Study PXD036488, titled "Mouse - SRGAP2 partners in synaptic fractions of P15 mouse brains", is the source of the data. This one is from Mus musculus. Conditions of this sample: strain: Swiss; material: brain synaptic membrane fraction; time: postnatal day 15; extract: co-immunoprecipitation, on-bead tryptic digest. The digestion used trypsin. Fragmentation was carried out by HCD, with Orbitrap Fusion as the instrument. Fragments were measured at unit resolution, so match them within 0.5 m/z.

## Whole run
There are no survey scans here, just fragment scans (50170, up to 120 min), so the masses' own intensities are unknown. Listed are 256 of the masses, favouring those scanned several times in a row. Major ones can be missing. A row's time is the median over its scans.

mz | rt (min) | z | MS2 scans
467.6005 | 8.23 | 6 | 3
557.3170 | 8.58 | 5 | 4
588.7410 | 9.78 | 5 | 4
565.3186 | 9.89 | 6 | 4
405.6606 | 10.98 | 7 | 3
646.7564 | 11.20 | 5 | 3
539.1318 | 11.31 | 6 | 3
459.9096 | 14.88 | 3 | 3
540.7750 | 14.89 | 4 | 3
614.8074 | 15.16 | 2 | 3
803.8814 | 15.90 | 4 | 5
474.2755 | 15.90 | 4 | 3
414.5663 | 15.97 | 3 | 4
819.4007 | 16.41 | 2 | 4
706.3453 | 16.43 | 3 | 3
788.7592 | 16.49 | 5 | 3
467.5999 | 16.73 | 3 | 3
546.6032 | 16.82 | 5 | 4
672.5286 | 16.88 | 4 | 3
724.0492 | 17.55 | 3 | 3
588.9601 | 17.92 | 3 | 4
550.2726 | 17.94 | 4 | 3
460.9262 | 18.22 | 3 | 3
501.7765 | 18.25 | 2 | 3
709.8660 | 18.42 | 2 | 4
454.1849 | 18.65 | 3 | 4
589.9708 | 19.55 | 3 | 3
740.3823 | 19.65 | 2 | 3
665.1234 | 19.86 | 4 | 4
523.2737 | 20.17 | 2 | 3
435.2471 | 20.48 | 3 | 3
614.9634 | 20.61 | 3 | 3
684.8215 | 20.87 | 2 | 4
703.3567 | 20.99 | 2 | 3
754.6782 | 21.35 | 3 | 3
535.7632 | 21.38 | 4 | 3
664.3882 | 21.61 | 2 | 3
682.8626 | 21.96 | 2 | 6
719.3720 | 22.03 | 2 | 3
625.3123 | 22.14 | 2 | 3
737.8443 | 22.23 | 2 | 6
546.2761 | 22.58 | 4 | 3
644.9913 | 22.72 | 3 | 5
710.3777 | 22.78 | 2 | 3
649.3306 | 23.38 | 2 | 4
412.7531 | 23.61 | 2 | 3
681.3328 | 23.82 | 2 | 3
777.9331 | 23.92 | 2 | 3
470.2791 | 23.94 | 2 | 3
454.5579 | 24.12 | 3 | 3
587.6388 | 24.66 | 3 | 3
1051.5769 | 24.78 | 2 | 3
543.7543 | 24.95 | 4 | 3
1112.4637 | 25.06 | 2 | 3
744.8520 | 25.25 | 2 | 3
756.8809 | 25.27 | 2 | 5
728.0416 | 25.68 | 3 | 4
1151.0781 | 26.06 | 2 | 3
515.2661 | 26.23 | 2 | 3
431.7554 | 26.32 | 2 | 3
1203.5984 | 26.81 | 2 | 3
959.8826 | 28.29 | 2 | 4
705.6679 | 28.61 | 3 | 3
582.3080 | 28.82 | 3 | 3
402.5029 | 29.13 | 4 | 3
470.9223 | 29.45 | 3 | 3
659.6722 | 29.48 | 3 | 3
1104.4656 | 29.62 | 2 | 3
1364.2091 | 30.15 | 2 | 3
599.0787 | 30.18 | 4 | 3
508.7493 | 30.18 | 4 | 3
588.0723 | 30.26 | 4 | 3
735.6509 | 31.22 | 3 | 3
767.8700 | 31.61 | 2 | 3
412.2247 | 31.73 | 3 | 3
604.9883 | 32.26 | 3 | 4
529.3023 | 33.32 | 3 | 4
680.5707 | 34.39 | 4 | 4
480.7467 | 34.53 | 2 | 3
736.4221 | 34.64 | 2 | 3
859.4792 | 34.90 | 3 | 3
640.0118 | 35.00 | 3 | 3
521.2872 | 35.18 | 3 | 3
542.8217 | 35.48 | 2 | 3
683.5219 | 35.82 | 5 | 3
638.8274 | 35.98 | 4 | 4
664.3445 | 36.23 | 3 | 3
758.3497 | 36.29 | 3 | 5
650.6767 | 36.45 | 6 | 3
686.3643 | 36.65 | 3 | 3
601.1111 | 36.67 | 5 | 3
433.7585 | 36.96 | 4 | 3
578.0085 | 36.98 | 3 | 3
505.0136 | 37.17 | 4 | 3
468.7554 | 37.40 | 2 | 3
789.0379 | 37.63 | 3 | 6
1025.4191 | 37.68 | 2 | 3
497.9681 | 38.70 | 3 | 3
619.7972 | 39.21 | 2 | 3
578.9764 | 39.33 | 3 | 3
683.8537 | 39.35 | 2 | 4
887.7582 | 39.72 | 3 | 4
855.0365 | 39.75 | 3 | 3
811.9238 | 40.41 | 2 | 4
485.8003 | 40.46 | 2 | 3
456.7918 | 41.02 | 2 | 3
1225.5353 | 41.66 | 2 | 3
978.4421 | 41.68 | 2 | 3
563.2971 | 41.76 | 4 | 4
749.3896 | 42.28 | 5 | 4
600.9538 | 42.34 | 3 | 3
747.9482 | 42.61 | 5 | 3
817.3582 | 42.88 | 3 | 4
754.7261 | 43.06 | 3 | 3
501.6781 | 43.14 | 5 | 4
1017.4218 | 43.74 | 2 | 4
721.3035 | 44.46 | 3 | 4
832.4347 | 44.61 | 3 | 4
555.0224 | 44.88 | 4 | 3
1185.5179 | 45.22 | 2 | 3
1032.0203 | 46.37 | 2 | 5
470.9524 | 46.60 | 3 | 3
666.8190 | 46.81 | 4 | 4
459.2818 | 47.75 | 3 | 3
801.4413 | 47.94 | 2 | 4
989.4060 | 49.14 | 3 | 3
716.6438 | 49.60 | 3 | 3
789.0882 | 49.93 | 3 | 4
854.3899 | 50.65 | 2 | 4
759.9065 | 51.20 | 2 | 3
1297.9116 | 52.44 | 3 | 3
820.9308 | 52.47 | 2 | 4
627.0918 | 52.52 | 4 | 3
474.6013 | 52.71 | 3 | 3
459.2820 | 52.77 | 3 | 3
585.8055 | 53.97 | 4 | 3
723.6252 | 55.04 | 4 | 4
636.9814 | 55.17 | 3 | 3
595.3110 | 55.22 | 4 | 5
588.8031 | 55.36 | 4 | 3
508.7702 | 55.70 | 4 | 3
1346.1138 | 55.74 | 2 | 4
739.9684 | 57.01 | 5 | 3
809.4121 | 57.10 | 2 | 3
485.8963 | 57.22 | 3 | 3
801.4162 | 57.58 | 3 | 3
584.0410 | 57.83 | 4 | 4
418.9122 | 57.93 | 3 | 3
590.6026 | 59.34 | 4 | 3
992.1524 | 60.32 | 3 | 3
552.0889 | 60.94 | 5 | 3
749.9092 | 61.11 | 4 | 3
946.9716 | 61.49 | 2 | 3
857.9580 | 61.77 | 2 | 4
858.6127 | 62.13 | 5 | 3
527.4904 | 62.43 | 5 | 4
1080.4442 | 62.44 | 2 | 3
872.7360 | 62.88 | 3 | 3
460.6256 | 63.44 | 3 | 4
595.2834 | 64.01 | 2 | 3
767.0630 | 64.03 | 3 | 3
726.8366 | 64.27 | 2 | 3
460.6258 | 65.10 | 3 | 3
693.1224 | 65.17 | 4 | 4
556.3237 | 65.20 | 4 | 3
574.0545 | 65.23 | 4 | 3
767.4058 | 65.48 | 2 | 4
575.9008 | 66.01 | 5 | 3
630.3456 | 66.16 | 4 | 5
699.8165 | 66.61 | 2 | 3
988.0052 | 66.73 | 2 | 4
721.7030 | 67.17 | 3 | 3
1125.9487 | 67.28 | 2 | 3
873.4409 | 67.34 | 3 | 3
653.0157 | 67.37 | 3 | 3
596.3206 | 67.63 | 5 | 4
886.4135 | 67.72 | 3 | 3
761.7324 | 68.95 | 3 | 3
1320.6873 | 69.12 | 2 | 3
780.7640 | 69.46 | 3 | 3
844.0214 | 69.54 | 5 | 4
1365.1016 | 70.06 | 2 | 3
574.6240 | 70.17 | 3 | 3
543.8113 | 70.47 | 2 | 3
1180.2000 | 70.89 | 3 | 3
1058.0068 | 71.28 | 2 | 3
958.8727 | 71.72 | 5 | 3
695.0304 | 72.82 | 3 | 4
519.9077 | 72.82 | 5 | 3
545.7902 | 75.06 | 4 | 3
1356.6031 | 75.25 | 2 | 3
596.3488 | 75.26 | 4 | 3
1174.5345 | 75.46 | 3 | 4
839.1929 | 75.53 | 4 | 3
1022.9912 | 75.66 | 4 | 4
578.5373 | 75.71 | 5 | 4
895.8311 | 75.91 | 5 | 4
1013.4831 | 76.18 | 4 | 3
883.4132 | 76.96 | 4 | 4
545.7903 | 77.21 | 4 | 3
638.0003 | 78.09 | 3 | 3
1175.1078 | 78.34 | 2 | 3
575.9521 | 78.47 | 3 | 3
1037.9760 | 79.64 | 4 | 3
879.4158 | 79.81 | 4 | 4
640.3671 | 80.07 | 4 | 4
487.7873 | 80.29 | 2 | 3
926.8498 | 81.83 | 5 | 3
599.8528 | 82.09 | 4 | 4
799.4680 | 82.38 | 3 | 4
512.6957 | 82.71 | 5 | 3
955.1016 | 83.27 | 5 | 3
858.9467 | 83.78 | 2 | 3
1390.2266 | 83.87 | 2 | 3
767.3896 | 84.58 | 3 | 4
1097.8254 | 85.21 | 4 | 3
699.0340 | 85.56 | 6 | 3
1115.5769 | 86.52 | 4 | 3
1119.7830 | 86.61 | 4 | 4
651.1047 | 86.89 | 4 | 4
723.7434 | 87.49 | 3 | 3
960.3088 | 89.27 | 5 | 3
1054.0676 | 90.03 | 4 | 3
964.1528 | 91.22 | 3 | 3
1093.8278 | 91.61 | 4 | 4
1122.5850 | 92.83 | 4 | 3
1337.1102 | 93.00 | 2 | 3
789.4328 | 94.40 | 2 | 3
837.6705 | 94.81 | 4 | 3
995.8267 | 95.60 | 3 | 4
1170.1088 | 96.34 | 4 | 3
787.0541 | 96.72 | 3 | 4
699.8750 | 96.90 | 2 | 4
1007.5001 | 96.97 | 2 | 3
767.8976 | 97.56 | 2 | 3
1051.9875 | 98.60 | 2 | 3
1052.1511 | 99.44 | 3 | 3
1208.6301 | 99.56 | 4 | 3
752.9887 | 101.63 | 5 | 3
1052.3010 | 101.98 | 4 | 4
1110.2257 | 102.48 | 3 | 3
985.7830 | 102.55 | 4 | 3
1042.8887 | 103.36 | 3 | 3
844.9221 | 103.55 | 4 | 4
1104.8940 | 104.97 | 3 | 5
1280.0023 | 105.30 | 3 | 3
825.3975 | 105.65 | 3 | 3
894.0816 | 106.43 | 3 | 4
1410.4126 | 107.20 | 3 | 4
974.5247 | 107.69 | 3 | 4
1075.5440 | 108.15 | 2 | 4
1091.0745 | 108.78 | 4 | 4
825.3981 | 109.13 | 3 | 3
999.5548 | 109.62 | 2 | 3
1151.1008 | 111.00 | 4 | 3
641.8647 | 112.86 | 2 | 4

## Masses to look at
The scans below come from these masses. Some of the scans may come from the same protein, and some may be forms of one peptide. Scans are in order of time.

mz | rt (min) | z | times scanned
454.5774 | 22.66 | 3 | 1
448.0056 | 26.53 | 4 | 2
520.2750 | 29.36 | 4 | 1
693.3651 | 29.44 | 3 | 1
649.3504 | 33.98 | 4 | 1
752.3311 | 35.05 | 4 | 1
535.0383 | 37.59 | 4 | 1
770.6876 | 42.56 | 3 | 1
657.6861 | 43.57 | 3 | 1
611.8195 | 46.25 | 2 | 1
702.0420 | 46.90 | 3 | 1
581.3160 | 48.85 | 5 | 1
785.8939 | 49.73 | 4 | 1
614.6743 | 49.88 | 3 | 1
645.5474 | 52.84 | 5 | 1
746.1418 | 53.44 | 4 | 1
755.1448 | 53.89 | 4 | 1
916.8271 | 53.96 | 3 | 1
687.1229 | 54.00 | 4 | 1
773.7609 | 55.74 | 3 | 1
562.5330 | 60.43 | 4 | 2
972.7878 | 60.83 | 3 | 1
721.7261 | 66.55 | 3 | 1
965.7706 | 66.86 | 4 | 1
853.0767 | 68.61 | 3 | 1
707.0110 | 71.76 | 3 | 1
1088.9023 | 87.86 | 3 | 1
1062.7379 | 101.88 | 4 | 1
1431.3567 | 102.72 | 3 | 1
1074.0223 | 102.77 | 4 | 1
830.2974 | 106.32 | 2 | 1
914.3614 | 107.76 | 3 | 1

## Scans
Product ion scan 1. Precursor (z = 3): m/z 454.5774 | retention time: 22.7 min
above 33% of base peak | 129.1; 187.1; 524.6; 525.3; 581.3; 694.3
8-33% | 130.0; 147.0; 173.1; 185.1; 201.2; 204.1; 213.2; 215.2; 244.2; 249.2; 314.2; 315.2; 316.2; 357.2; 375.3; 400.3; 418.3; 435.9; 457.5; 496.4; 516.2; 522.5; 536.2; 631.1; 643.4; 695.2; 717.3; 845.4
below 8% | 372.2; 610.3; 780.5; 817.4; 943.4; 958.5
Assignments: 147.0 y1 +K | 204.1 y2 +G | 536.2 y5 +GFQ | 496.4 y9(2+) | 524.6 y10(2+) +G | 581.3 y11(2+) +L | 201.2 b2 +EA | 357.2 b7(2+) | 129.1 y1-H2O | 187.1 y2-NH3 | 315.2 y3-NH3 | 173.1 a2 | 314.2 b3 or y3-H2O
What it could be:
1. EALGGRELGFQGK | 0.99
Protein: Microtubule-associated protein 1A (Map1a, Q9QYR6)

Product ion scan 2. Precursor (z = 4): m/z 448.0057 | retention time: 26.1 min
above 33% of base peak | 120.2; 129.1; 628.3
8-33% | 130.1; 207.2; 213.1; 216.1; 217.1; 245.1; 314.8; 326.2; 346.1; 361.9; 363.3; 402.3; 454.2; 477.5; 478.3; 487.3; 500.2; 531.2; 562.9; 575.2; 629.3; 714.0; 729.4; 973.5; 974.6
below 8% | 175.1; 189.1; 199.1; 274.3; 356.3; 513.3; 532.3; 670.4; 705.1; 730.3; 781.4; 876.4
Assignments: 402.3 y3 +VRK | 628.3 y5 +PE | 314.8 y5(2+) | 729.4 y6 +T | 876.4 y7 +F | 973.5 y8 +P | 487.3 y8(2+) | 714.0 y12(2+) | 575.2 b5 | 129.1 y1-H2O | 513.3 y4-H2O | 478.3 y8-H2O(2+) | 217.1 b2-H2O | 346.1 b3-NH3 | 670.4 b6-H2O | 531.2 y4 or b9(2+) | 120.2 imm F | 629.3 y5 M+1 | 730.3 y6 M+1 | 974.6 y8 M+1
What it could be:
1. FSKPDLKPFTPEVRK | 0.99
Protein: Microtubule-associated protein 1A (Map1a, Q9QYR6)

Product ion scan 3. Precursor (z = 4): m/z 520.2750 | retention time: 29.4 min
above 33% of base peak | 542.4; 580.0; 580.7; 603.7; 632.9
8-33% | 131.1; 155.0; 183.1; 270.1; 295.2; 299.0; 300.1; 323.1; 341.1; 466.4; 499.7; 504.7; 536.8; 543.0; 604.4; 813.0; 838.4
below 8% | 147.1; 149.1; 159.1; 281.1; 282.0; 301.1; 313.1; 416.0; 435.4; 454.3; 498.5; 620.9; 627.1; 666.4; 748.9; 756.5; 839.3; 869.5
Assignments: 147.1 y1 +K | 536.8 y9(2+) | 466.4 y12(3+) +RPA | 756.5 y13(2+) +D | 504.7 y13(3+) | 813.0 y14(2+) +I | 542.4 y14(3+) | 869.5 y15(2+) +L | 580.0 y15(3+) | 603.7 y16(3+) +A | 632.9 y17(3+) +S | 183.1 b2 +[Gln->pyro-Glu]-QA | 270.1 b3 +S | 341.1 b4 +A | 454.3 b5 +L | 323.1 b4-H2O | 155.0 a2 | 313.1 a4 | 838.4 y7 or b8
What it could be:
1. [Gln->pyro-Glu]-QASALIDRPAPHFERTASK | 0.99
Protein: Protein 4.1 (Epb41, P48193)

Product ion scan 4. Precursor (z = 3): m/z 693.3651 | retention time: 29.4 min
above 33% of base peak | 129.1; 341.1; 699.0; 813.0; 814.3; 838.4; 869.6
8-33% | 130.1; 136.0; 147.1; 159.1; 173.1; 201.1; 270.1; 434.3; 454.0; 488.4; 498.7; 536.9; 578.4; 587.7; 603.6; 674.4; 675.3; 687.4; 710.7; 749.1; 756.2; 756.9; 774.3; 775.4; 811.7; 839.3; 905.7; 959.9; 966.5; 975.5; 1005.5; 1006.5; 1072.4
Same neutral mass as scan 3, in a different charge state and at about the same time. Recurring here: scan 3's b3, b4, y1, y9(2+), y13(2+), y14(2+), y15(2+) and y16(3+).
Assignments: 147.1 y1 +K | 975.5 y8 | 488.4 y8(2+) | 1072.4 y9 +P | 536.9 y9(2+) | 699.0 y12(2+) +RPA | 756.9 y13(2+) +D | 813.0 y14(2+) +I | 869.6 y15(2+) +L | 603.6 y16(3+) +A | 270.1 b3 +[Gln->pyro-Glu]-QAS | 341.1 b4 +A | 1006.5 b10 | 966.5 b18(2+) | 129.1 y1-H2O | 674.4 y6-NH3 | 838.4 y7 or b8 | 687.4 precursor-H2O(3+)
What it could be:
1. [Gln->pyro-Glu]-QASALIDRPAPHFERTASK | 0.99
Protein: Protein 4.1 (Epb41, P48193)

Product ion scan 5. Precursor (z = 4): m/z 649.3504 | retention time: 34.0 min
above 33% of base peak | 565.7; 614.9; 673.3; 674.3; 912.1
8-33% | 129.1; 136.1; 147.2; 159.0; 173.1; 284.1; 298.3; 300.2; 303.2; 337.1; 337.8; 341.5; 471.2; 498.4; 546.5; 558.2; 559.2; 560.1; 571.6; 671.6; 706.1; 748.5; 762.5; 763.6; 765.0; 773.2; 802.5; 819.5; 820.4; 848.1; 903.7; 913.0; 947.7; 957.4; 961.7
Assignments: 147.2 y1 +K | 303.2 y3 +GV | 673.3 y7 | 957.4 y10 +GQV | 298.3 b5(2+) | 706.1 b12(2+) | 471.2 b12(3+) | 762.5 b13(2+) +I | 819.5 b14(2+) +N | 848.1 b15(2+) +G | 565.7 b15(3+) | 912.1 b16(2+) +Q | 961.7 b17(2+) +V | 765.0 b21(3+) | 129.1 a1 or y1-H2O | 674.3 y7 M+1
What it could be:
1. RLSTHSPFRTLNINGQVPTGDGVK | 0.90
Protein: a variant or close relative of Protein 4.1 (Epb41, P48193)

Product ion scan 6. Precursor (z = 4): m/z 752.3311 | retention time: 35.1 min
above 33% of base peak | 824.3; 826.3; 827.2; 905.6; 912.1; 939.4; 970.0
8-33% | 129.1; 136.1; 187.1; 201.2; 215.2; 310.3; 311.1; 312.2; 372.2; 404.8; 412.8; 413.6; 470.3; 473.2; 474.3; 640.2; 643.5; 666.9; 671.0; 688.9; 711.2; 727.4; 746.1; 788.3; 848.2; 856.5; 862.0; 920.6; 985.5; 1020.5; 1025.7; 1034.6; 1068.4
Assignments: 473.2 y4 | 727.4 y6 +SS[Phospho] | 824.3 y7 +P | 412.8 y7(2+) | 666.9 y11(2+) | 788.3 y13(2+) +NE | 862.0 y14(2+) +F | 905.6 y15(2+) +S | 970.0 y16(2+) +E | 1034.6 y17(2+) +E | 711.2 b7 | 826.3 b8 +D | 413.6 b8(2+) | 939.4 b9 +L | 470.3 b9(2+) | 1068.4 b10 +E | 129.1 y1-H2O | 856.5 y15-H3PO4(2+) | 985.5 y17-H3PO4(2+) | 640.2 y5 or b6 | 827.2 b8 M+1
What it could be:
1. TAHNSEADLEESFNEHELEPSS[Phospho]PKTK | 0.60
2. TAHNSEADLEESFNEHELEPS[Phospho]SPKTK | 0.35
Protein: PHD finger protein 6 (Phf6, Q9D4J7)

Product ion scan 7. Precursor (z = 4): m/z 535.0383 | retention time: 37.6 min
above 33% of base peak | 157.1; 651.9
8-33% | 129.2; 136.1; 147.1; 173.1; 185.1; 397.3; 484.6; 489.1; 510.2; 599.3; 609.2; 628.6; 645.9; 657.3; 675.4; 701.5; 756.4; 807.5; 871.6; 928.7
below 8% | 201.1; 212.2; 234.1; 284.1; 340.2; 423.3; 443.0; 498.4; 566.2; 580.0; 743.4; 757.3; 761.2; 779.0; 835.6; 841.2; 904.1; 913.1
Assignments: 147.1 y1 +K | 284.1 y2 +H | 397.3 y3 +L | 657.3 y5 +ME | 756.4 y6 +V | 628.6 y10(2+) | 807.5 y13(2+) +TKE | 871.6 y14(2+) +Q | 928.7 y15(2+) +N | 651.9 y16(3+) +P | 675.4 y17(3+) +A | 185.1 b2 +LA | 498.4 b9(2+) | 129.2 y1-H2O | 489.1 b9-H2O(2+) | 157.1 a2 | 757.3 y6 M+1
What it could be:
1. LAPNQTKELEEKVMELHK | 0.99
Protein: Protein 4.1 (Epb41, P48193)

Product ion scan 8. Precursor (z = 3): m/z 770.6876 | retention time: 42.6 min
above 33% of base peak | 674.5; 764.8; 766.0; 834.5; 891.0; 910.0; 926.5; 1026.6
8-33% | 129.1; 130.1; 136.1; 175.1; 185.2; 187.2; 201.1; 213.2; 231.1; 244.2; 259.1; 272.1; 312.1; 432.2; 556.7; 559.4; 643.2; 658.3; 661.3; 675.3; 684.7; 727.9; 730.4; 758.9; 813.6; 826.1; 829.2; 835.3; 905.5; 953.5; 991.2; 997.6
Assignments: 175.1 y1 +R | 432.2 y4 +GAE | 658.3 y6 +PE | 730.4 y12(2+) | 834.5 y14(2+) +HA | 556.7 y14(3+) | 891.0 y15(2+) +L | 926.5 y16(2+) +A | 991.2 y17(2+) +E | 661.3 y17(3+) | 1026.6 y18(2+) +A | 684.7 y18(3+) | 727.9 y19(3+) +E | 259.1 b2 +EE | 643.2 b6 | 312.1 b3-H2O | 231.1 a2 | 764.8 precursor-H2O(3+)
What it could be:
1. EEAEALHAWERGSWPEGAER | 0.99
Protein: Microtubule-associated protein 1A (Map1a, Q9QYR6)

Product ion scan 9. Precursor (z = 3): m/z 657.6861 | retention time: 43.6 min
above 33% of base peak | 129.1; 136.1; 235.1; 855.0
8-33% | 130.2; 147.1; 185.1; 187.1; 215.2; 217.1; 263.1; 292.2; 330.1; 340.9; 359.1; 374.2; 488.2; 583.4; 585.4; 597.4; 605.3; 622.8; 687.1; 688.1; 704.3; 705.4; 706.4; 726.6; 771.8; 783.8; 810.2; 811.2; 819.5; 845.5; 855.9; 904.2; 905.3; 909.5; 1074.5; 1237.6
Assignments: 147.1 y1 +K | 374.2 y3 +VK | 330.1 y8(3+) | 1074.5 y9 +S | 359.1 y9(3+) | 1237.6 y10 +Y | 726.6 y12(2+) +TL | 783.8 y13(2+) +D | 819.5 y14(2+) +A | 855.0 y15(2+) +A | 263.1 b2 +YV | 129.1 y1-H2O | 235.1 a2 | 904.2 b16-H2O(2+) or y16(2+) | 136.1 imm Y
What it could be:
1. YVAADTLYSQIKEDVKK | 0.99
Protein: Dystonin (Dst, Q91ZU6)

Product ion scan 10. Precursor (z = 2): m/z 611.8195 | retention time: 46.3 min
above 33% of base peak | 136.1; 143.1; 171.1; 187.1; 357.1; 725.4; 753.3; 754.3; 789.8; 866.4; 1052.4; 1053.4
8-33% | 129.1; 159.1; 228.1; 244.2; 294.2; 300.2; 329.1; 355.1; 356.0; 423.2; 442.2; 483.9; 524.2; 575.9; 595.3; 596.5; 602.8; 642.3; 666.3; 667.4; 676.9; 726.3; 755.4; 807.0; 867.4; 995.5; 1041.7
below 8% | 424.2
Assignments: 294.2 y2 +FK | 423.2 y3 +E | 524.2 y4 +T | 595.3 y5 +A | 666.3 y6 +A | 753.3 y7 +S | 866.4 y8 +I | 995.5 y9 +E | 1052.4 y10 +G | 171.1 b2 +GL | 228.1 b3 +G | 357.1 b4 +E | 129.1 y1-H2O | 143.1 a2 | 329.1 a4 | 442.2 a5 | 602.8 precursor-H2O(2+) | 596.5 y5 M+1 | 667.4 y6 M+1 | 754.3 y7 M+1 | 867.4 y8 M+1 | 1053.4 y10 M+1
What it could be:
1. GLGEISAATEFK | 0.99
Protein: Neural cell adhesion molecule 1 (Ncam1, P13595)

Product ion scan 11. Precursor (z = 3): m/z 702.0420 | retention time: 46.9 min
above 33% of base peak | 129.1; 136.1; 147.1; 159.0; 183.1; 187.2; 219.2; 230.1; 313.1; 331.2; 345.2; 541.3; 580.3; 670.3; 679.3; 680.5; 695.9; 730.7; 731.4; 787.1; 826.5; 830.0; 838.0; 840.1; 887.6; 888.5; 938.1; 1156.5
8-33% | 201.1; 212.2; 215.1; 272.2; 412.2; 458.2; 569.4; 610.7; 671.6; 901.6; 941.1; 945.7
Assignments: 147.1 y1 +K | 345.2 y3 +PT | 458.2 y4 +I | 901.6 y8 | 730.7 y14(2+) | 838.0 y16(2+) +TI | 887.6 y17(2+) +V | 938.1 y18(2+) +T | 230.1 b2 +TQ | 331.2 b3 +T | 731.4 b7 | 129.1 y1-H2O | 569.4 y5-H2O | 212.2 b2-H2O | 313.1 b3-H2O | 412.2 b4-H2O
What it could be:
1. TQTVTISDTANAVKSEIPTK | 0.99
Protein: Protein 4.1 (Epb41, P48193)

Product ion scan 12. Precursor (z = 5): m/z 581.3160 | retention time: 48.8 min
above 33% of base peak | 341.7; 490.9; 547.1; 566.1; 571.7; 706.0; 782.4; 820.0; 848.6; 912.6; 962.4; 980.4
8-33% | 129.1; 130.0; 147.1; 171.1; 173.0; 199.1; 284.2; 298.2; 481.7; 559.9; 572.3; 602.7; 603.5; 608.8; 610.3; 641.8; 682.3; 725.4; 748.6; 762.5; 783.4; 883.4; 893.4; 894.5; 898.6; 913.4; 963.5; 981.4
Assignments: 147.1 y1 +K | 610.3 y6 | 725.4 y7 +D | 782.4 y8 +G | 883.4 y9 +T | 980.4 y10 +P | 490.9 y10(2+) | 298.2 b5(2+) | 682.3 b6 +S | 341.7 b6(2+) | 706.0 b12(2+) | 762.5 b13(2+) +I | 820.0 b14(2+) +N[Deamidated] | 547.1 b14(3+) | 848.6 b15(2+) +G | 566.1 b15(3+) | 912.6 b16(2+) +Q | 608.8 b16(3+) | 962.4 b17(2+) +V | 641.8 b17(3+) | 129.1 a1 or y1-H2O | 783.4 y8 M+1 | 981.4 y10 M+1
What it could be:
1. RLSTHSPFRTLNIN[Deamidated]GQVPTGDGPPLVK | 0.90
2. RLSTHSPFRTLN[Deamidated]INGQVPTGDGPPLVK | 0.05
Protein: Protein 4.1 (Epb41, P48193)

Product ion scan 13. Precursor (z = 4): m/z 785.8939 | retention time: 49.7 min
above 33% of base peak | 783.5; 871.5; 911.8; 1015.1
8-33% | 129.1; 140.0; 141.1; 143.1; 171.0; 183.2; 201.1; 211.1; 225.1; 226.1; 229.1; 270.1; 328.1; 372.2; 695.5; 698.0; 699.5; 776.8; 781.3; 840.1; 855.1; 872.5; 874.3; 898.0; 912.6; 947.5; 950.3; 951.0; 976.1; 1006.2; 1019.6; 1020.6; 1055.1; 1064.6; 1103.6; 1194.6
Assignments: 372.2 y3 +PQK | 783.5 y14(2+) | 840.1 y15(2+) +L | 911.8 y17(2+) +GS | 947.5 y18(2+) +A | 976.1 y19(2+) +G | 1019.6 y20(2+) +S | 1055.1 y21(2+) +A | 171.0 b2 +AV | 270.1 b3 +V | 1103.6 b12 | 129.1 y1-H2O | 143.1 a2
What it could be:
1. AVVFETGEAGAASGAGSLPGEVRTQEPAEPQK | 0.90
Protein: Microtubule-associated protein 1A (Map1a, Q9QYR6)

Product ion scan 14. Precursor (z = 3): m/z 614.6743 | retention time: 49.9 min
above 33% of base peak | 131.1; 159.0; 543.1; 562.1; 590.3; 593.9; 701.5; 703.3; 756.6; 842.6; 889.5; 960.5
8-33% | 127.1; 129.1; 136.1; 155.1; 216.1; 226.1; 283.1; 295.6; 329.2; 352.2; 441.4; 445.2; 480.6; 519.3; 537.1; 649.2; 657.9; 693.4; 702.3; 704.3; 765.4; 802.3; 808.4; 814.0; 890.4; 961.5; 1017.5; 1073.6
Assignments: 519.3 y4 | 590.3 y5 +A | 295.6 y5(2+) | 703.3 y6 +I | 352.2 y6(2+) | 802.3 y7 +V | 889.5 y8 +S | 445.2 y8(2+) | 960.5 y9 +A | 480.6 y9(2+) | 1073.6 y10 +L | 593.9 y11(2+) +L | 657.9 y12(2+) +Q | 701.5 y13(2+) +S | 765.4 y14(2+) +Q | 814.0 y15(2+) +P | 543.1 y15(3+) | 842.6 y16(2+) +G | 562.1 y16(3+) | 159.0 b2 +SA | 216.1 b3 +G | 131.1 a2 | 537.1 y10(2+) or y15-H2O(3+) | 704.3 y6 M+1 | 890.4 y8 M+1 | 961.5 y9 M+1
What it could be:
1. SAGPQSQLLASVIAEKSR | 0.99
Protein: Beta-adducin (Add2, Q9QYB8)

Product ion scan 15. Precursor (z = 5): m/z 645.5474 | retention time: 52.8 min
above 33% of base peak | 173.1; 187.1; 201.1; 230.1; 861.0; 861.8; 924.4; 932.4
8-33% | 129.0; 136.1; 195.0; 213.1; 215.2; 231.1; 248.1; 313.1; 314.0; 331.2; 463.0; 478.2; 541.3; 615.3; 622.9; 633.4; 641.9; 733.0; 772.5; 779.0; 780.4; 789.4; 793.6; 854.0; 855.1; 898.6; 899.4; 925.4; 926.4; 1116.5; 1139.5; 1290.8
Relative to scan 11, this peptide measures about 1119.60 Da heavier. The peaks in common include scan 11's b2 and b3. Moved by the same mass, divided by the ion's charge: scan 11's y14(2+) to 1290.8 (y24(2+) here).
Assignments: 248.1 y2 +TK | 478.2 y4 +TE | 615.3 y5 +H | 924.4 y8 +PIV | 463.0 y8(2+) | 733.0 y13(2+) | 789.4 y14(2+) +I | 854.0 y15(2+) +E | 1139.5 y21(2+) | 793.6 y22(3+) +T | 1290.8 y24(2+) +SD | 861.0 y24(3+) | 898.6 y25(3+) +I | 932.4 y26(3+) +T | 230.1 b2 +TQ | 331.2 b3 +T | 129.0 y1-H2O | 213.1 b2-NH3 | 313.1 b3-H2O | 641.9 precursor-H2O(5+) | 925.4 y8 M+1
What it could be:
1. TQTVTISDTANAVKSEIPTKDVPIVHTETK | 0.99
Protein: Protein 4.1 (Epb41, P48193)

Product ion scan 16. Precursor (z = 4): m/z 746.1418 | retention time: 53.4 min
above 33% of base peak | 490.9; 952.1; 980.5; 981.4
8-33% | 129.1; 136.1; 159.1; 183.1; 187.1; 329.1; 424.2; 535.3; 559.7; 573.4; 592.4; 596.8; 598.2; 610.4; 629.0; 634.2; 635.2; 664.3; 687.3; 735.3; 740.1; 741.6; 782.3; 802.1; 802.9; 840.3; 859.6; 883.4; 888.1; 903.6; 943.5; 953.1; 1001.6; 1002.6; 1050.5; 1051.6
Against scan 12, this peptide measures about 78.99 Da heavier. Recurring here: that scan's y6, y8, y9, y10 and y10(2+). Moved by the same mass, divided by the ion's charge: scan 12's b14(2+) to 859.6, b15(2+) to 888.1, b16(2+) to 952.1, b17(2+) to 1001.6.
Assignments: 610.4 y6 | 782.3 y8 +GD | 883.4 y9 +T | 980.5 y10 +P | 490.9 y10(2+) | 859.6 b14(2+) | 888.1 b15(2+) +G | 952.1 b16(2+) +Q | 1001.6 b17(2+) +V | 1050.5 b18(2+) +P | 664.3 b6-H3PO4 | 329.1 a3 | 129.1 a1 or y1-H2O | 535.3 y5-H2O or b13(3+) | 592.4 y6-H2O or b15(3+) | 741.6 precursor-H2O(4+) | 981.4 y10 M+1
What it could be:
1. RLSTHS[Phospho]PFRTLNINGQVPTGDGPPLVK | 0.55
2. RLS[Phospho]THSPFRTLNINGQVPTGDGPPLVK | 0.20
3. RLST[Phospho]HSPFRTLNINGQVPTGDGPPLVK | 0.10
Protein: Protein 4.1 (Epb41, P48193)

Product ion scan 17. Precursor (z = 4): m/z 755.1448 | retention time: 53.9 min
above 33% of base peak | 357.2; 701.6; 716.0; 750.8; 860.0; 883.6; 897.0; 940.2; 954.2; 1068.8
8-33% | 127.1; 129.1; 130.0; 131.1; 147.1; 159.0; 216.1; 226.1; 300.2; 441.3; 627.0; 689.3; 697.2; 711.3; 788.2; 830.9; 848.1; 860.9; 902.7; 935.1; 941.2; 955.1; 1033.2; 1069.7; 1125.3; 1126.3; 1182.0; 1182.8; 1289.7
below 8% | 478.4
Relative to scan 14, this peptide measures about 1175.55 Da heavier. Shared peaks include scan 14's b2 and b3. Shifted by that mass, divided by the ion's charge: scan 14's y5(2+) to 883.6 (y16(2+) here), y6(2+) to 940.2 (y17(2+) here), y8(2+) to 1033.2 (y19(2+) here), y9(2+) to 1068.8 (y20(2+) here), y11(2+) to 1182.0 (y22(2+) here).
Assignments: 147.1 y1 +K | 478.4 y4 +LMS | 848.1 y15(2+) | 883.6 y16(2+) +A | 940.2 y17(2+) +I | 1033.2 y19(2+) +SV | 689.3 y19(3+) | 1068.8 y20(2+) +A | 1125.3 y21(2+) +L | 1182.0 y22(2+) +L | 788.2 y22(3+) | 830.9 y23(3+) +Q | 860.0 y24(3+) +S | 902.7 y25(3+) +Q | 935.1 y26(3+) +P | 954.2 y27(3+) +G | 159.0 b2 +SA | 216.1 b3 +G | 441.3 b5 +PQ | 129.1 y1-H2O | 130.0 y1-NH3 | 627.0 b13(2+) or y17(3+) | 750.8 precursor-H2O(4+)
What it could be:
1. SAGPQSQLLASVIAEKSRSPSTESQLMSK | 0.99
Protein: Beta-adducin (Add2, Q9QYB8)

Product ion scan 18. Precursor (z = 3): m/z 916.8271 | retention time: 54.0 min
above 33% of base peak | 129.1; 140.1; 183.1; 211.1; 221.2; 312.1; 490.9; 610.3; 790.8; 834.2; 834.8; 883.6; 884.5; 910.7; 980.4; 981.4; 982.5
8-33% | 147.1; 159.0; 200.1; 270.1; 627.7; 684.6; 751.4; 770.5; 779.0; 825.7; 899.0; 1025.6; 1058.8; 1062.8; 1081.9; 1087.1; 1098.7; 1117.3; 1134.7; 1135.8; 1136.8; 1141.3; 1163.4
Assignments: 147.1 y1 +K | 610.3 y6 | 883.6 y9 +TGD | 980.4 y10 +P | 490.9 y10(2+) | 1062.8 y20(2+) | 312.1 b6(2+) | 627.7 b11(2+) | 684.6 b12(2+) +I | 834.2 b15(2+) +N[Deamidated]GQ | 129.1 y1-H2O | 183.1 b2-H2O | 825.7 b15-H2O(2+) | 770.5 b14(2+) or b7
What it could be:
1. LSTHSPFRTLNIN[Deamidated]GQVPTGDGPPLVK as its M+2 isotope | 0.70
2. LSTHSPFRTLNINGQVPTGDGPPLVK as its M+3 isotope | 0.15
Protein: Protein 4.1 (Epb41, P48193)

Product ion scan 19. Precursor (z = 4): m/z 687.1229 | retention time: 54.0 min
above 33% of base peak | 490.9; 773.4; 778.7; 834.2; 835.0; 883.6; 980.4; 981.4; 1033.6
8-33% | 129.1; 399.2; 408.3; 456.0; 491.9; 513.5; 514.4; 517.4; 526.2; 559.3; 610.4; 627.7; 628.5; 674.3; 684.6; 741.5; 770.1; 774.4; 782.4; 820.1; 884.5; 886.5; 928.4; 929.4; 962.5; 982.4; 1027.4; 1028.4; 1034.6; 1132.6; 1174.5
Relative to scan 12, the neutral mass is about 157.08 Da lighter. Recurring here: scan 12's y6, y8, y10 and y10(2+). Moved by the same mass, divided by the ion's charge: scan 12's b12(2+) to 627.7 (b11(2+) here), b14(2+) to 741.5 (b13(2+) here), b15(2+) to 770.1 (b14(2+) here).
Assignments: 610.4 y6 | 782.4 y8 +GD | 980.4 y10 +PT | 490.9 y10(2+) | 526.2 b5 | 1027.4 b9 | 627.7 b11(2+) +LN | 684.6 b12(2+) +I | 741.5 b13(2+) +N | 770.1 b14(2+) +G | 674.3 b19(3+) | 129.1 y1-H2O | 962.5 y10-H2O | 834.2 b15(2+) or b24(3+) | 883.6 b16(2+) or y9 | 981.4 y10 M+1 | 1028.4 b9 M+1
What it could be:
1. LSTHSPFRTLNINGQVPTGDGPPLVK | 0.99
Protein: Protein 4.1 (Epb41, P48193)

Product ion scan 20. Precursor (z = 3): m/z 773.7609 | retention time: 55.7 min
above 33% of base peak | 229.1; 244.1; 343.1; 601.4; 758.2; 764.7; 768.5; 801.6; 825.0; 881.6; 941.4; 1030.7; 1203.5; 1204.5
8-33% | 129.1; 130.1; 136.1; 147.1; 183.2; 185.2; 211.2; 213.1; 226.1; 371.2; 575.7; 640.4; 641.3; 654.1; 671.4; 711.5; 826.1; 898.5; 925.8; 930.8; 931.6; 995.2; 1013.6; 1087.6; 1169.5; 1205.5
Assignments: 147.1 y1 +K | 671.4 y6 | 898.5 y8 +QV | 1013.6 y9 +D | 575.7 y10(2+) +H | 136.1 b2(2+) +RI | 185.2 b3(2+) +V | 640.4 b6 +ITG | 941.4 b9 +DAD | 1169.5 b11 +ID | 654.1 b12(2+) +H | 711.5 b13(2+) +D | 825.0 b15(2+) +QV | 881.6 b16(2+) +L | 930.8 b17(2+) +V | 995.2 b18(2+) +Q | 1030.7 b19(2+) +A | 1087.6 b20(2+) +I | 129.1 a1
What it could be:
1. RIVITGDADIDHDQVLVQAIK | 0.99
Protein: Protein 4.1 (Epb41, P48193)

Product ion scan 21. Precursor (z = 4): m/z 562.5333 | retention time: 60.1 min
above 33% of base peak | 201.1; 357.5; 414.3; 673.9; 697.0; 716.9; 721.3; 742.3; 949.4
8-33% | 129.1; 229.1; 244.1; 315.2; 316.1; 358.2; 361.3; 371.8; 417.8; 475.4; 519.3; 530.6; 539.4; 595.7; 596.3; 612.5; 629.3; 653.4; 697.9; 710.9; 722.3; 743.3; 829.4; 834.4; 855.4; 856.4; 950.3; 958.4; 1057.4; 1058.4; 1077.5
Assignments: 519.3 y4 | 721.3 y6 +SD | 361.3 y6(2+) | 834.4 y7 +I | 417.8 y7(2+) | 949.4 y8 +D | 475.4 y8(2+) | 1077.5 y9 +Q | 539.4 y9(2+) | 595.7 y10(2+) +L | 653.4 y11(2+) +D | 697.0 y12(2+) +S | 673.9 y17(3+) | 716.9 y18(3+) +E | 229.1 b2 +VE | 358.2 b3 +E | 629.3 b5 +RD | 315.2 b5(2+) | 742.3 b6 +L | 371.8 b6(2+) | 855.4 b7 +L | 1057.4 b9 +SD | 129.1 y1-H2O | 201.1 a2 | 722.3 y6 M+1 | 743.3 b6 M+1 | 856.4 b7 M+1 | 950.3 y8 M+1 | 1058.4 b9 M+1
What it could be:
1. VEERDLLSDLQDISDSERK | 0.99
Protein: Cyclin-dependent kinase 11B (Cdk11b, P24788)

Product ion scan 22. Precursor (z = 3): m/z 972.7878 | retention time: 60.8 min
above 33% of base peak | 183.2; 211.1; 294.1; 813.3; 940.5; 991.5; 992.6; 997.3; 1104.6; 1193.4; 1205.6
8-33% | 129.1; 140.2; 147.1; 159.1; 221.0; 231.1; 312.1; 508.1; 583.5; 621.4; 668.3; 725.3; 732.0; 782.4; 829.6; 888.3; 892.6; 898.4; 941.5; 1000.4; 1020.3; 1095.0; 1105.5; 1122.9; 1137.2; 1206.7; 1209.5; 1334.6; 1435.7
Assignments: 147.1 y1 +K | 294.1 y2 +F | 508.1 y4 +DV | 621.4 y5 +L | 991.5 y8 +NQQ | 1104.6 y9 +I | 1205.6 y10 +T | 1334.6 y11 +E | 1435.7 y12 +T | 725.3 b6 | 940.5 b8 +SQ | 997.3 b9 +G | 1193.4 b11 +PV | 1020.3 b19(2+) | 129.1 y1-H2O | 312.1 b3-H2O | 732.0 b14-H2O(2+) | 782.4 b15-H2O(2+) | 668.3 y11(2+) or b13-NH3(2+) | 941.5 b8 M+1 | 992.6 y8 M+1 | 1105.5 y9 M+1 | 1206.7 y10 M+1
What it could be:
1. AEEHEESQGPVGTETETINQQLDVFK as its M+1 isotope | 0.85
Protein: Dystonin (Dst, Q91ZU6)

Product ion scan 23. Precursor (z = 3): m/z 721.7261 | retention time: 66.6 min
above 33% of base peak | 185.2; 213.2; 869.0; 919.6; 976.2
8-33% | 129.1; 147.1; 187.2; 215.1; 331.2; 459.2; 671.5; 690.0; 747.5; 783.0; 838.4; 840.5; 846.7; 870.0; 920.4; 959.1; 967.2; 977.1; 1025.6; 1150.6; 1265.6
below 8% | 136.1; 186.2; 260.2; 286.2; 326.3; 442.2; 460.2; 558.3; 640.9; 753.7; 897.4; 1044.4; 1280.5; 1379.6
Assignments: 147.1 y1 +K | 260.2 y2 +I | 331.2 y3 +A | 459.2 y4 +Q | 558.3 y5 +V | 671.5 y6 +L | 690.0 y12(2+) | 747.5 y13(2+) +D | 783.0 y14(2+) +A | 840.5 y15(2+) +D | 869.0 y16(2+) +G | 919.6 y17(2+) +T | 976.2 y18(2+) +I | 1025.6 y19(2+) +V | 213.2 b2 +IV | 326.3 b3 +I | 129.1 y1-H2O | 442.2 y4-NH3 | 967.2 y18-H2O(2+) | 185.2 a2 | 1150.6 b11 or y10 | 1265.6 b12 or y11
What it could be:
1. IVITGDADIDHDQVLVQAIK | 0.99
Protein: Protein 4.1 (Epb41, P48193)

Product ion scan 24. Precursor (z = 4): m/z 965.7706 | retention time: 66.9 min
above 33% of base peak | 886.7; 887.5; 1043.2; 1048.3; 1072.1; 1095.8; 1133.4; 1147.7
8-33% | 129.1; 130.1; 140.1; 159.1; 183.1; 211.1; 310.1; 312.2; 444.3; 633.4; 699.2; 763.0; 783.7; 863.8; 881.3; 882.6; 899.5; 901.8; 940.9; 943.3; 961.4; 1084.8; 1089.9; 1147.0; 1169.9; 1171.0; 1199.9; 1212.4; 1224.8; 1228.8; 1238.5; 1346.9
Assignments: 763.0 y13(2+) | 1048.3 y19(2+) | 699.2 y19(3+) | 1147.0 y21(2+) +PT | 1346.9 y25(2+) | 1043.2 y29(3+) | 1072.1 y30(3+) +S | 1095.8 y31(3+) +A | 1133.4 y32(3+) +L | 1171.0 y33(3+) +L | 1238.5 b13 | 1224.8 b25(2+) | 444.3 b5-H2O | 899.5 y16(2+) or b10-H2O | 961.4 precursor-H2O(4+)
What it could be:
1. SSSSLLASPSHIAAKEPTPSIASDISLPIATQELRQR as its M+1 isotope | 0.90
Protein: Extended synaptotagmin-2 (Esyt2, Q3TZZ7)

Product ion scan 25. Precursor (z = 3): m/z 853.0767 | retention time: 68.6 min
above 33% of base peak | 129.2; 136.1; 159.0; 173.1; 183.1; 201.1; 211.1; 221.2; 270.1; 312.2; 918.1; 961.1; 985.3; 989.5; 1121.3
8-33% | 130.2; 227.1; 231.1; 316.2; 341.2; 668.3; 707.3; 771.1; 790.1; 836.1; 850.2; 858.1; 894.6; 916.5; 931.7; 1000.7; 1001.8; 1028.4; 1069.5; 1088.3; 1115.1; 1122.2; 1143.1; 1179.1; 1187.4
Assignments: 918.1 y8 | 989.5 y9 +A | 1088.3 y10 +V | 1187.4 y11 +V | 790.1 y14(2+) +EVY | 1028.4 y18(2+) | 1121.3 y19(2+) +W | 1179.1 y20(2+) +D | 201.1 b2 +SL | 316.2 b3 +D | 173.1 a2 | 136.1 imm Y | 159.0 imm W
What it could be:
1. SLDWNAEYEVYVVAENQQGKSK | 0.90
Protein: Neural cell adhesion molecule 1 (Ncam1, P13595)

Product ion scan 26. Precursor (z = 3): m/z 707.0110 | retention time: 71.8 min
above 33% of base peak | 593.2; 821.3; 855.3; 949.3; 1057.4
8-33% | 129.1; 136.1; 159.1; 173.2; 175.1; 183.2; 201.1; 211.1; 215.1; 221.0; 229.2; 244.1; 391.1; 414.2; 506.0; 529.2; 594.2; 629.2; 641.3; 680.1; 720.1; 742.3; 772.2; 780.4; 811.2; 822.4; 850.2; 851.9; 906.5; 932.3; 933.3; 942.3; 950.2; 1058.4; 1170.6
Compared with scan 21, this peptide measures about 128.09 Da lighter. Recurring here: scan 21's b2, b5, b6, b7 and b9. Moved by the same mass: that scan's y4 to 391.1 (y3 here), y6 to 593.2 (y5 here), y8 to 821.3 (y7 here), y9 to 949.3 (y8 here).
Assignments: 175.1 y1 +R | 391.1 y3 +SE | 593.2 y5 +SD | 821.3 y7 +DI | 949.3 y8 +Q | 229.2 b2 +VE | 629.2 b5 +ERD | 742.3 b6 +L | 855.3 b7 +L | 1057.4 b9 +SD | 529.2 b9(2+) | 1170.6 b10 +L | 932.3 y8-NH3 | 211.1 b2-H2O | 201.1 a2 | 594.2 y5 M+1 | 822.4 y7 M+1 | 950.2 y8 M+1 | 1058.4 b9 M+1
What it could be:
1. VEERDLLSDLQDISDSER | 0.99
Protein: Cyclin-dependent kinase 11B (Cdk11b, P24788)

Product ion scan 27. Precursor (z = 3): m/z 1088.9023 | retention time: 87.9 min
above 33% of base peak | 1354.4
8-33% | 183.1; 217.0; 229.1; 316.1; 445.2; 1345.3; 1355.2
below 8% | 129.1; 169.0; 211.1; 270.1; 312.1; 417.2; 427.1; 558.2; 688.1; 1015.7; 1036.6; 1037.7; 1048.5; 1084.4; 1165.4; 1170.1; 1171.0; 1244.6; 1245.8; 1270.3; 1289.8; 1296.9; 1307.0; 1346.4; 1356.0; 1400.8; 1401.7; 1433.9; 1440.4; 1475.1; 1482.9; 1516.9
Assignments: 1048.5 y9 | 1244.6 y11 +PV | 1400.8 y13 +GV | 1170.1 y21(2+) | 1270.3 y23(2+) +TV | 1354.4 y25(2+) +PA | 1475.1 y27(2+) +EI | 217.0 b2 +SE | 316.1 b3 +V | 445.2 b4 +E | 558.2 b5 +I | 129.1 y1-H2O | 1345.3 y25-H2O(2+) | 427.1 b4-H2O | 417.2 a4 | 1245.8 y11 M+1
What it could be:
1. SEVEIPATVTAFVFEEDGVPVPALRQHAQK | 0.90
Protein: Beta-adducin (Add2, Q9QYB8)

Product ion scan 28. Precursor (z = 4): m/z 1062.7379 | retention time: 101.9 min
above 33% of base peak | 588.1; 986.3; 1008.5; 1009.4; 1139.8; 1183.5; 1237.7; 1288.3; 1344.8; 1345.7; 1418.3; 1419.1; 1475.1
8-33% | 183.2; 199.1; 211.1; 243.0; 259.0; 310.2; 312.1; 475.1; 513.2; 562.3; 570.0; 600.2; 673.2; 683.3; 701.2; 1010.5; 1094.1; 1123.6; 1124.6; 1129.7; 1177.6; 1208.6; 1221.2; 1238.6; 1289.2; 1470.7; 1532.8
Assignments: 513.2 y4 | 986.3 y7 +YFY | 1094.1 y17(2+) | 1129.7 y18(2+) +A | 1237.7 y20(2+) +SE | 1288.3 y21(2+) +T | 1344.8 y22(2+) +L | 1418.3 y23(2+) +F | 1475.1 y24(2+) +L | 1183.5 y29(3+) | 588.1 b5 | 701.2 b6 +I | 1139.8 b20(2+) | 243.0 y2-H2O | 312.1 b3-H2O | 570.0 b5-H2O | 683.3 b6-H2O | 673.2 a6 | 1221.2 b21(2+) or y30(3+)
What it could be:
1. LSEEEILENQDLFLTSEATDYGRQLHDDYFYHDEL | 0.90
Protein: Reticulocalbin-2 (Rcn2, Q8BP92)

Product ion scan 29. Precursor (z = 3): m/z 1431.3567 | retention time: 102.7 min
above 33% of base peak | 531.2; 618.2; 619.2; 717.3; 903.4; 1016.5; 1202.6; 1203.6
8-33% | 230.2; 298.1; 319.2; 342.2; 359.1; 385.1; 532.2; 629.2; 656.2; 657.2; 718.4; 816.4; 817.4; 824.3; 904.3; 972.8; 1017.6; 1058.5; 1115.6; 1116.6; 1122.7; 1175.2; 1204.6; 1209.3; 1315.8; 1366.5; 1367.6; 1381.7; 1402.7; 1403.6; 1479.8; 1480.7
Assignments: 319.2 y3 +TAK | 531.2 y5 +PD | 618.2 y6 +S | 717.3 y7 +V | 816.4 y8 +V | 903.4 y9 +S | 1016.5 y10 +L | 1115.6 y11 +V | 1202.6 y12 +S | 1315.8 y13 +L | 1402.7 y14 +S | 972.8 y19(2+) | 230.2 b2 +TQ | 359.1 b3 +E | 656.2 b6 +PAE | 1366.5 b12 | 1479.8 b13 +L | 1175.2 b21(2+) | 342.2 b3-NH3 | 1122.7 b20-H2O(2+) | 532.2 y5 M+1 | 619.2 y6 M+1 | 657.2 b6 M+1 | 718.4 y7 M+1 | 817.4 y8 M+1 | 904.3 y9 M+1 | 1017.6 y10 M+1 | 1116.6 y11 M+1 | 1203.6 y12 M+1 | 1403.6 y14 M+1 | 1480.7 b13 M+1
What it could be:
1. TQEPAEPQKDELLGFTDQSFSPEDAESLSVLSVVSPDTAK | 0.90
Protein: Microtubule-associated protein 1A (Map1a, Q9QYR6)

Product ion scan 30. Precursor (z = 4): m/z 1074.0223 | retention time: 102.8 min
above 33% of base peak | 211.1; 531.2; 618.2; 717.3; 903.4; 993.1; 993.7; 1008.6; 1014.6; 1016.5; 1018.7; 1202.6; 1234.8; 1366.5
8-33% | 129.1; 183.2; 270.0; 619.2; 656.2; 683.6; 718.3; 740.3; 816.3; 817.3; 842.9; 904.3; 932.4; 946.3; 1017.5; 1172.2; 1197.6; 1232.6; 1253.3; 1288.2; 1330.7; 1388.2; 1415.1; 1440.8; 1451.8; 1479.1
Assignments: 531.2 y5 | 618.2 y6 +S | 717.3 y7 +V | 816.3 y8 +V | 903.4 y9 +S | 1016.5 y10 +L | 1202.6 y12 +SV | 656.2 b6 | 1366.5 b12 | 683.6 b12(2+) | 740.3 b13(2+) +L | 1014.6 b18(2+) | 1288.2 b23(2+) | 129.1 y1-H2O | 619.2 y6 M+1 | 718.3 y7 M+1 | 904.3 y9 M+1 | 1017.5 y10 M+1
What it could be:
1. TQEPAEPQKDELLGFTDQSFSPEDAESLSVLSVVSPDTAK as its M+1 isotope | 0.90
Protein: Microtubule-associated protein 1A (Map1a, Q9QYR6)

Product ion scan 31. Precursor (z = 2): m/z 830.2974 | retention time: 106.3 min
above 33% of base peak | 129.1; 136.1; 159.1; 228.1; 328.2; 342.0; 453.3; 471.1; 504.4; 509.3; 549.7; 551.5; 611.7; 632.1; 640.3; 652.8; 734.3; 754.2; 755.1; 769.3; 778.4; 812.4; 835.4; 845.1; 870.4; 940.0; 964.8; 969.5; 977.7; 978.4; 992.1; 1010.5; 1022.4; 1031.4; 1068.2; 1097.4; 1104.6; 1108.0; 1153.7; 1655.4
Assignments: none made
What it could be: unknown

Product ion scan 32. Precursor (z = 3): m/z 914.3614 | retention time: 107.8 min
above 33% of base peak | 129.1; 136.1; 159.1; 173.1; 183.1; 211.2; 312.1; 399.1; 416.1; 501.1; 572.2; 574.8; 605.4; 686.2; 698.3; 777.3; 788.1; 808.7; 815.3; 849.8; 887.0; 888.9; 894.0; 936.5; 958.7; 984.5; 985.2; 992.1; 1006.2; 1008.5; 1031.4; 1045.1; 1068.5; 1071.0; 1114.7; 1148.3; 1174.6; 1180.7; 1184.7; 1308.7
Assignments: none made
What it could be: unknown

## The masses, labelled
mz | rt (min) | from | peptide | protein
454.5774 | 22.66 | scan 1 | EALGGRELGFQGK | Map1a
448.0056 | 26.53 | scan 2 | FSKPDLKPFTPEVRK | Map1a
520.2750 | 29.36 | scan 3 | [Gln->pyro-Glu]-QASALIDRPAPHFERTASK | Epb41
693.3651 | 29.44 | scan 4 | [Gln->pyro-Glu]-QASALIDRPAPHFERTASK | Epb41
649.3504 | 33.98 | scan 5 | RLSTHSPFRTLNINGQVPTGDGVK | a variant or close relative of Epb41
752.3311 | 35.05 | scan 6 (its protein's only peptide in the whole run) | TAHNSEADLEESFNEHELEPSS[Phospho]PKTK (site uncertain) | Phf6 (rests on one peptide)
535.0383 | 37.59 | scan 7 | LAPNQTKELEEKVMELHK | Epb41
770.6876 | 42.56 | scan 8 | EEAEALHAWERGSWPEGAER | Map1a
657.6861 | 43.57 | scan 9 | YVAADTLYSQIKEDVKK | Dst
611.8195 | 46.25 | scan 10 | GLGEISAATEFK | Ncam1
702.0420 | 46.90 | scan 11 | TQTVTISDTANAVKSEIPTK | Epb41
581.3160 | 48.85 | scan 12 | RLSTHSPFRTLNIN[Deamidated]GQVPTGDGPPLVK (site uncertain) | Epb41
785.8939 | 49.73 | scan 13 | AVVFETGEAGAASGAGSLPGEVRTQEPAEPQK | Map1a
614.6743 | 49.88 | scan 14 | SAGPQSQLLASVIAEKSR | Add2
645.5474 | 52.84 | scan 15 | TQTVTISDTANAVKSEIPTKDVPIVHTETK | Epb41
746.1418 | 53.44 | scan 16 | RLSTHS[Phospho]PFRTLNINGQVPTGDGPPLVK (site uncertain) | Epb41
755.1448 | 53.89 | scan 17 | SAGPQSQLLASVIAEKSRSPSTESQLMSK | Add2
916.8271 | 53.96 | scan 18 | LSTHSPFRTLNIN[Deamidated]GQVPTGDGPPLVK as its M+2 isotope (uncertain) | Epb41
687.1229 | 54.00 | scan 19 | LSTHSPFRTLNINGQVPTGDGPPLVK | Epb41
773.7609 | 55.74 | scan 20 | RIVITGDADIDHDQVLVQAIK | Epb41
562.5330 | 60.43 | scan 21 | VEERDLLSDLQDISDSERK | Cdk11b
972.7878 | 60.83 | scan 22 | AEEHEESQGPVGTETETINQQLDVFK as its M+1 isotope | Dst
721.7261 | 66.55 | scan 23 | IVITGDADIDHDQVLVQAIK | Epb41
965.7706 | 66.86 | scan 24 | SSSSLLASPSHIAAKEPTPSIASDISLPIATQELRQR as its M+1 isotope | Esyt2
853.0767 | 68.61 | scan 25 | SLDWNAEYEVYVVAENQQGKSK | Ncam1
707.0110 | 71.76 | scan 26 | VEERDLLSDLQDISDSER | Cdk11b
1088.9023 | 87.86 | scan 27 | SEVEIPATVTAFVFEEDGVPVPALRQHAQK | Add2
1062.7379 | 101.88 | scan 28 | LSEEEILENQDLFLTSEATDYGRQLHDDYFYHDEL | Rcn2
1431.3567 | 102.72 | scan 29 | TQEPAEPQKDELLGFTDQSFSPEDAESLSVLSVVSPDTAK | Map1a
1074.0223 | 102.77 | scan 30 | TQEPAEPQKDELLGFTDQSFSPEDAESLSVLSVVSPDTAK as its M+1 isotope | Map1a
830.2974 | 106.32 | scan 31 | not assigned | -
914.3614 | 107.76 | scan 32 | not assigned | -

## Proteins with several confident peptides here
- Scans 1, 2, 8, 13, 29 and 30: 5 peptides of Microtubule-associated protein 1A (Map1a, Q9QYR6). These scans cover residues 459-473, 696-708, 1090-1152 and 2358-2377 of its 2776 residues.
- Scans 3, 4, 5, 7, 11, 12, 15, 16, 18, 19, 20 and 23: 9 peptides of Protein 4.1 (Epb41, P48193) or of its close relatives.
- Scans 9 and 22: 2 peptides of Dystonin (Dst, Q91ZU6). These scans cover residues 5231-5256 and 5841-5857 of its 7393 residues.
- Scans 10 and 25: 2 peptides of Neural cell adhesion molecule 1 (Ncam1, P13595). These scans cover residues 584-595 and 663-684 of its 1115 residues.
- Scans 14, 17 and 27: 3 peptides of Beta-adducin (Add2, Q9QYB8). These scans cover residues 396-425 and 512-540 of its 725 residues.
- Scans 21 and 26: 2 peptides of Cyclin-dependent kinase 11B (Cdk11b, P24788). These scans cover residues 257-275 of its 784 residues.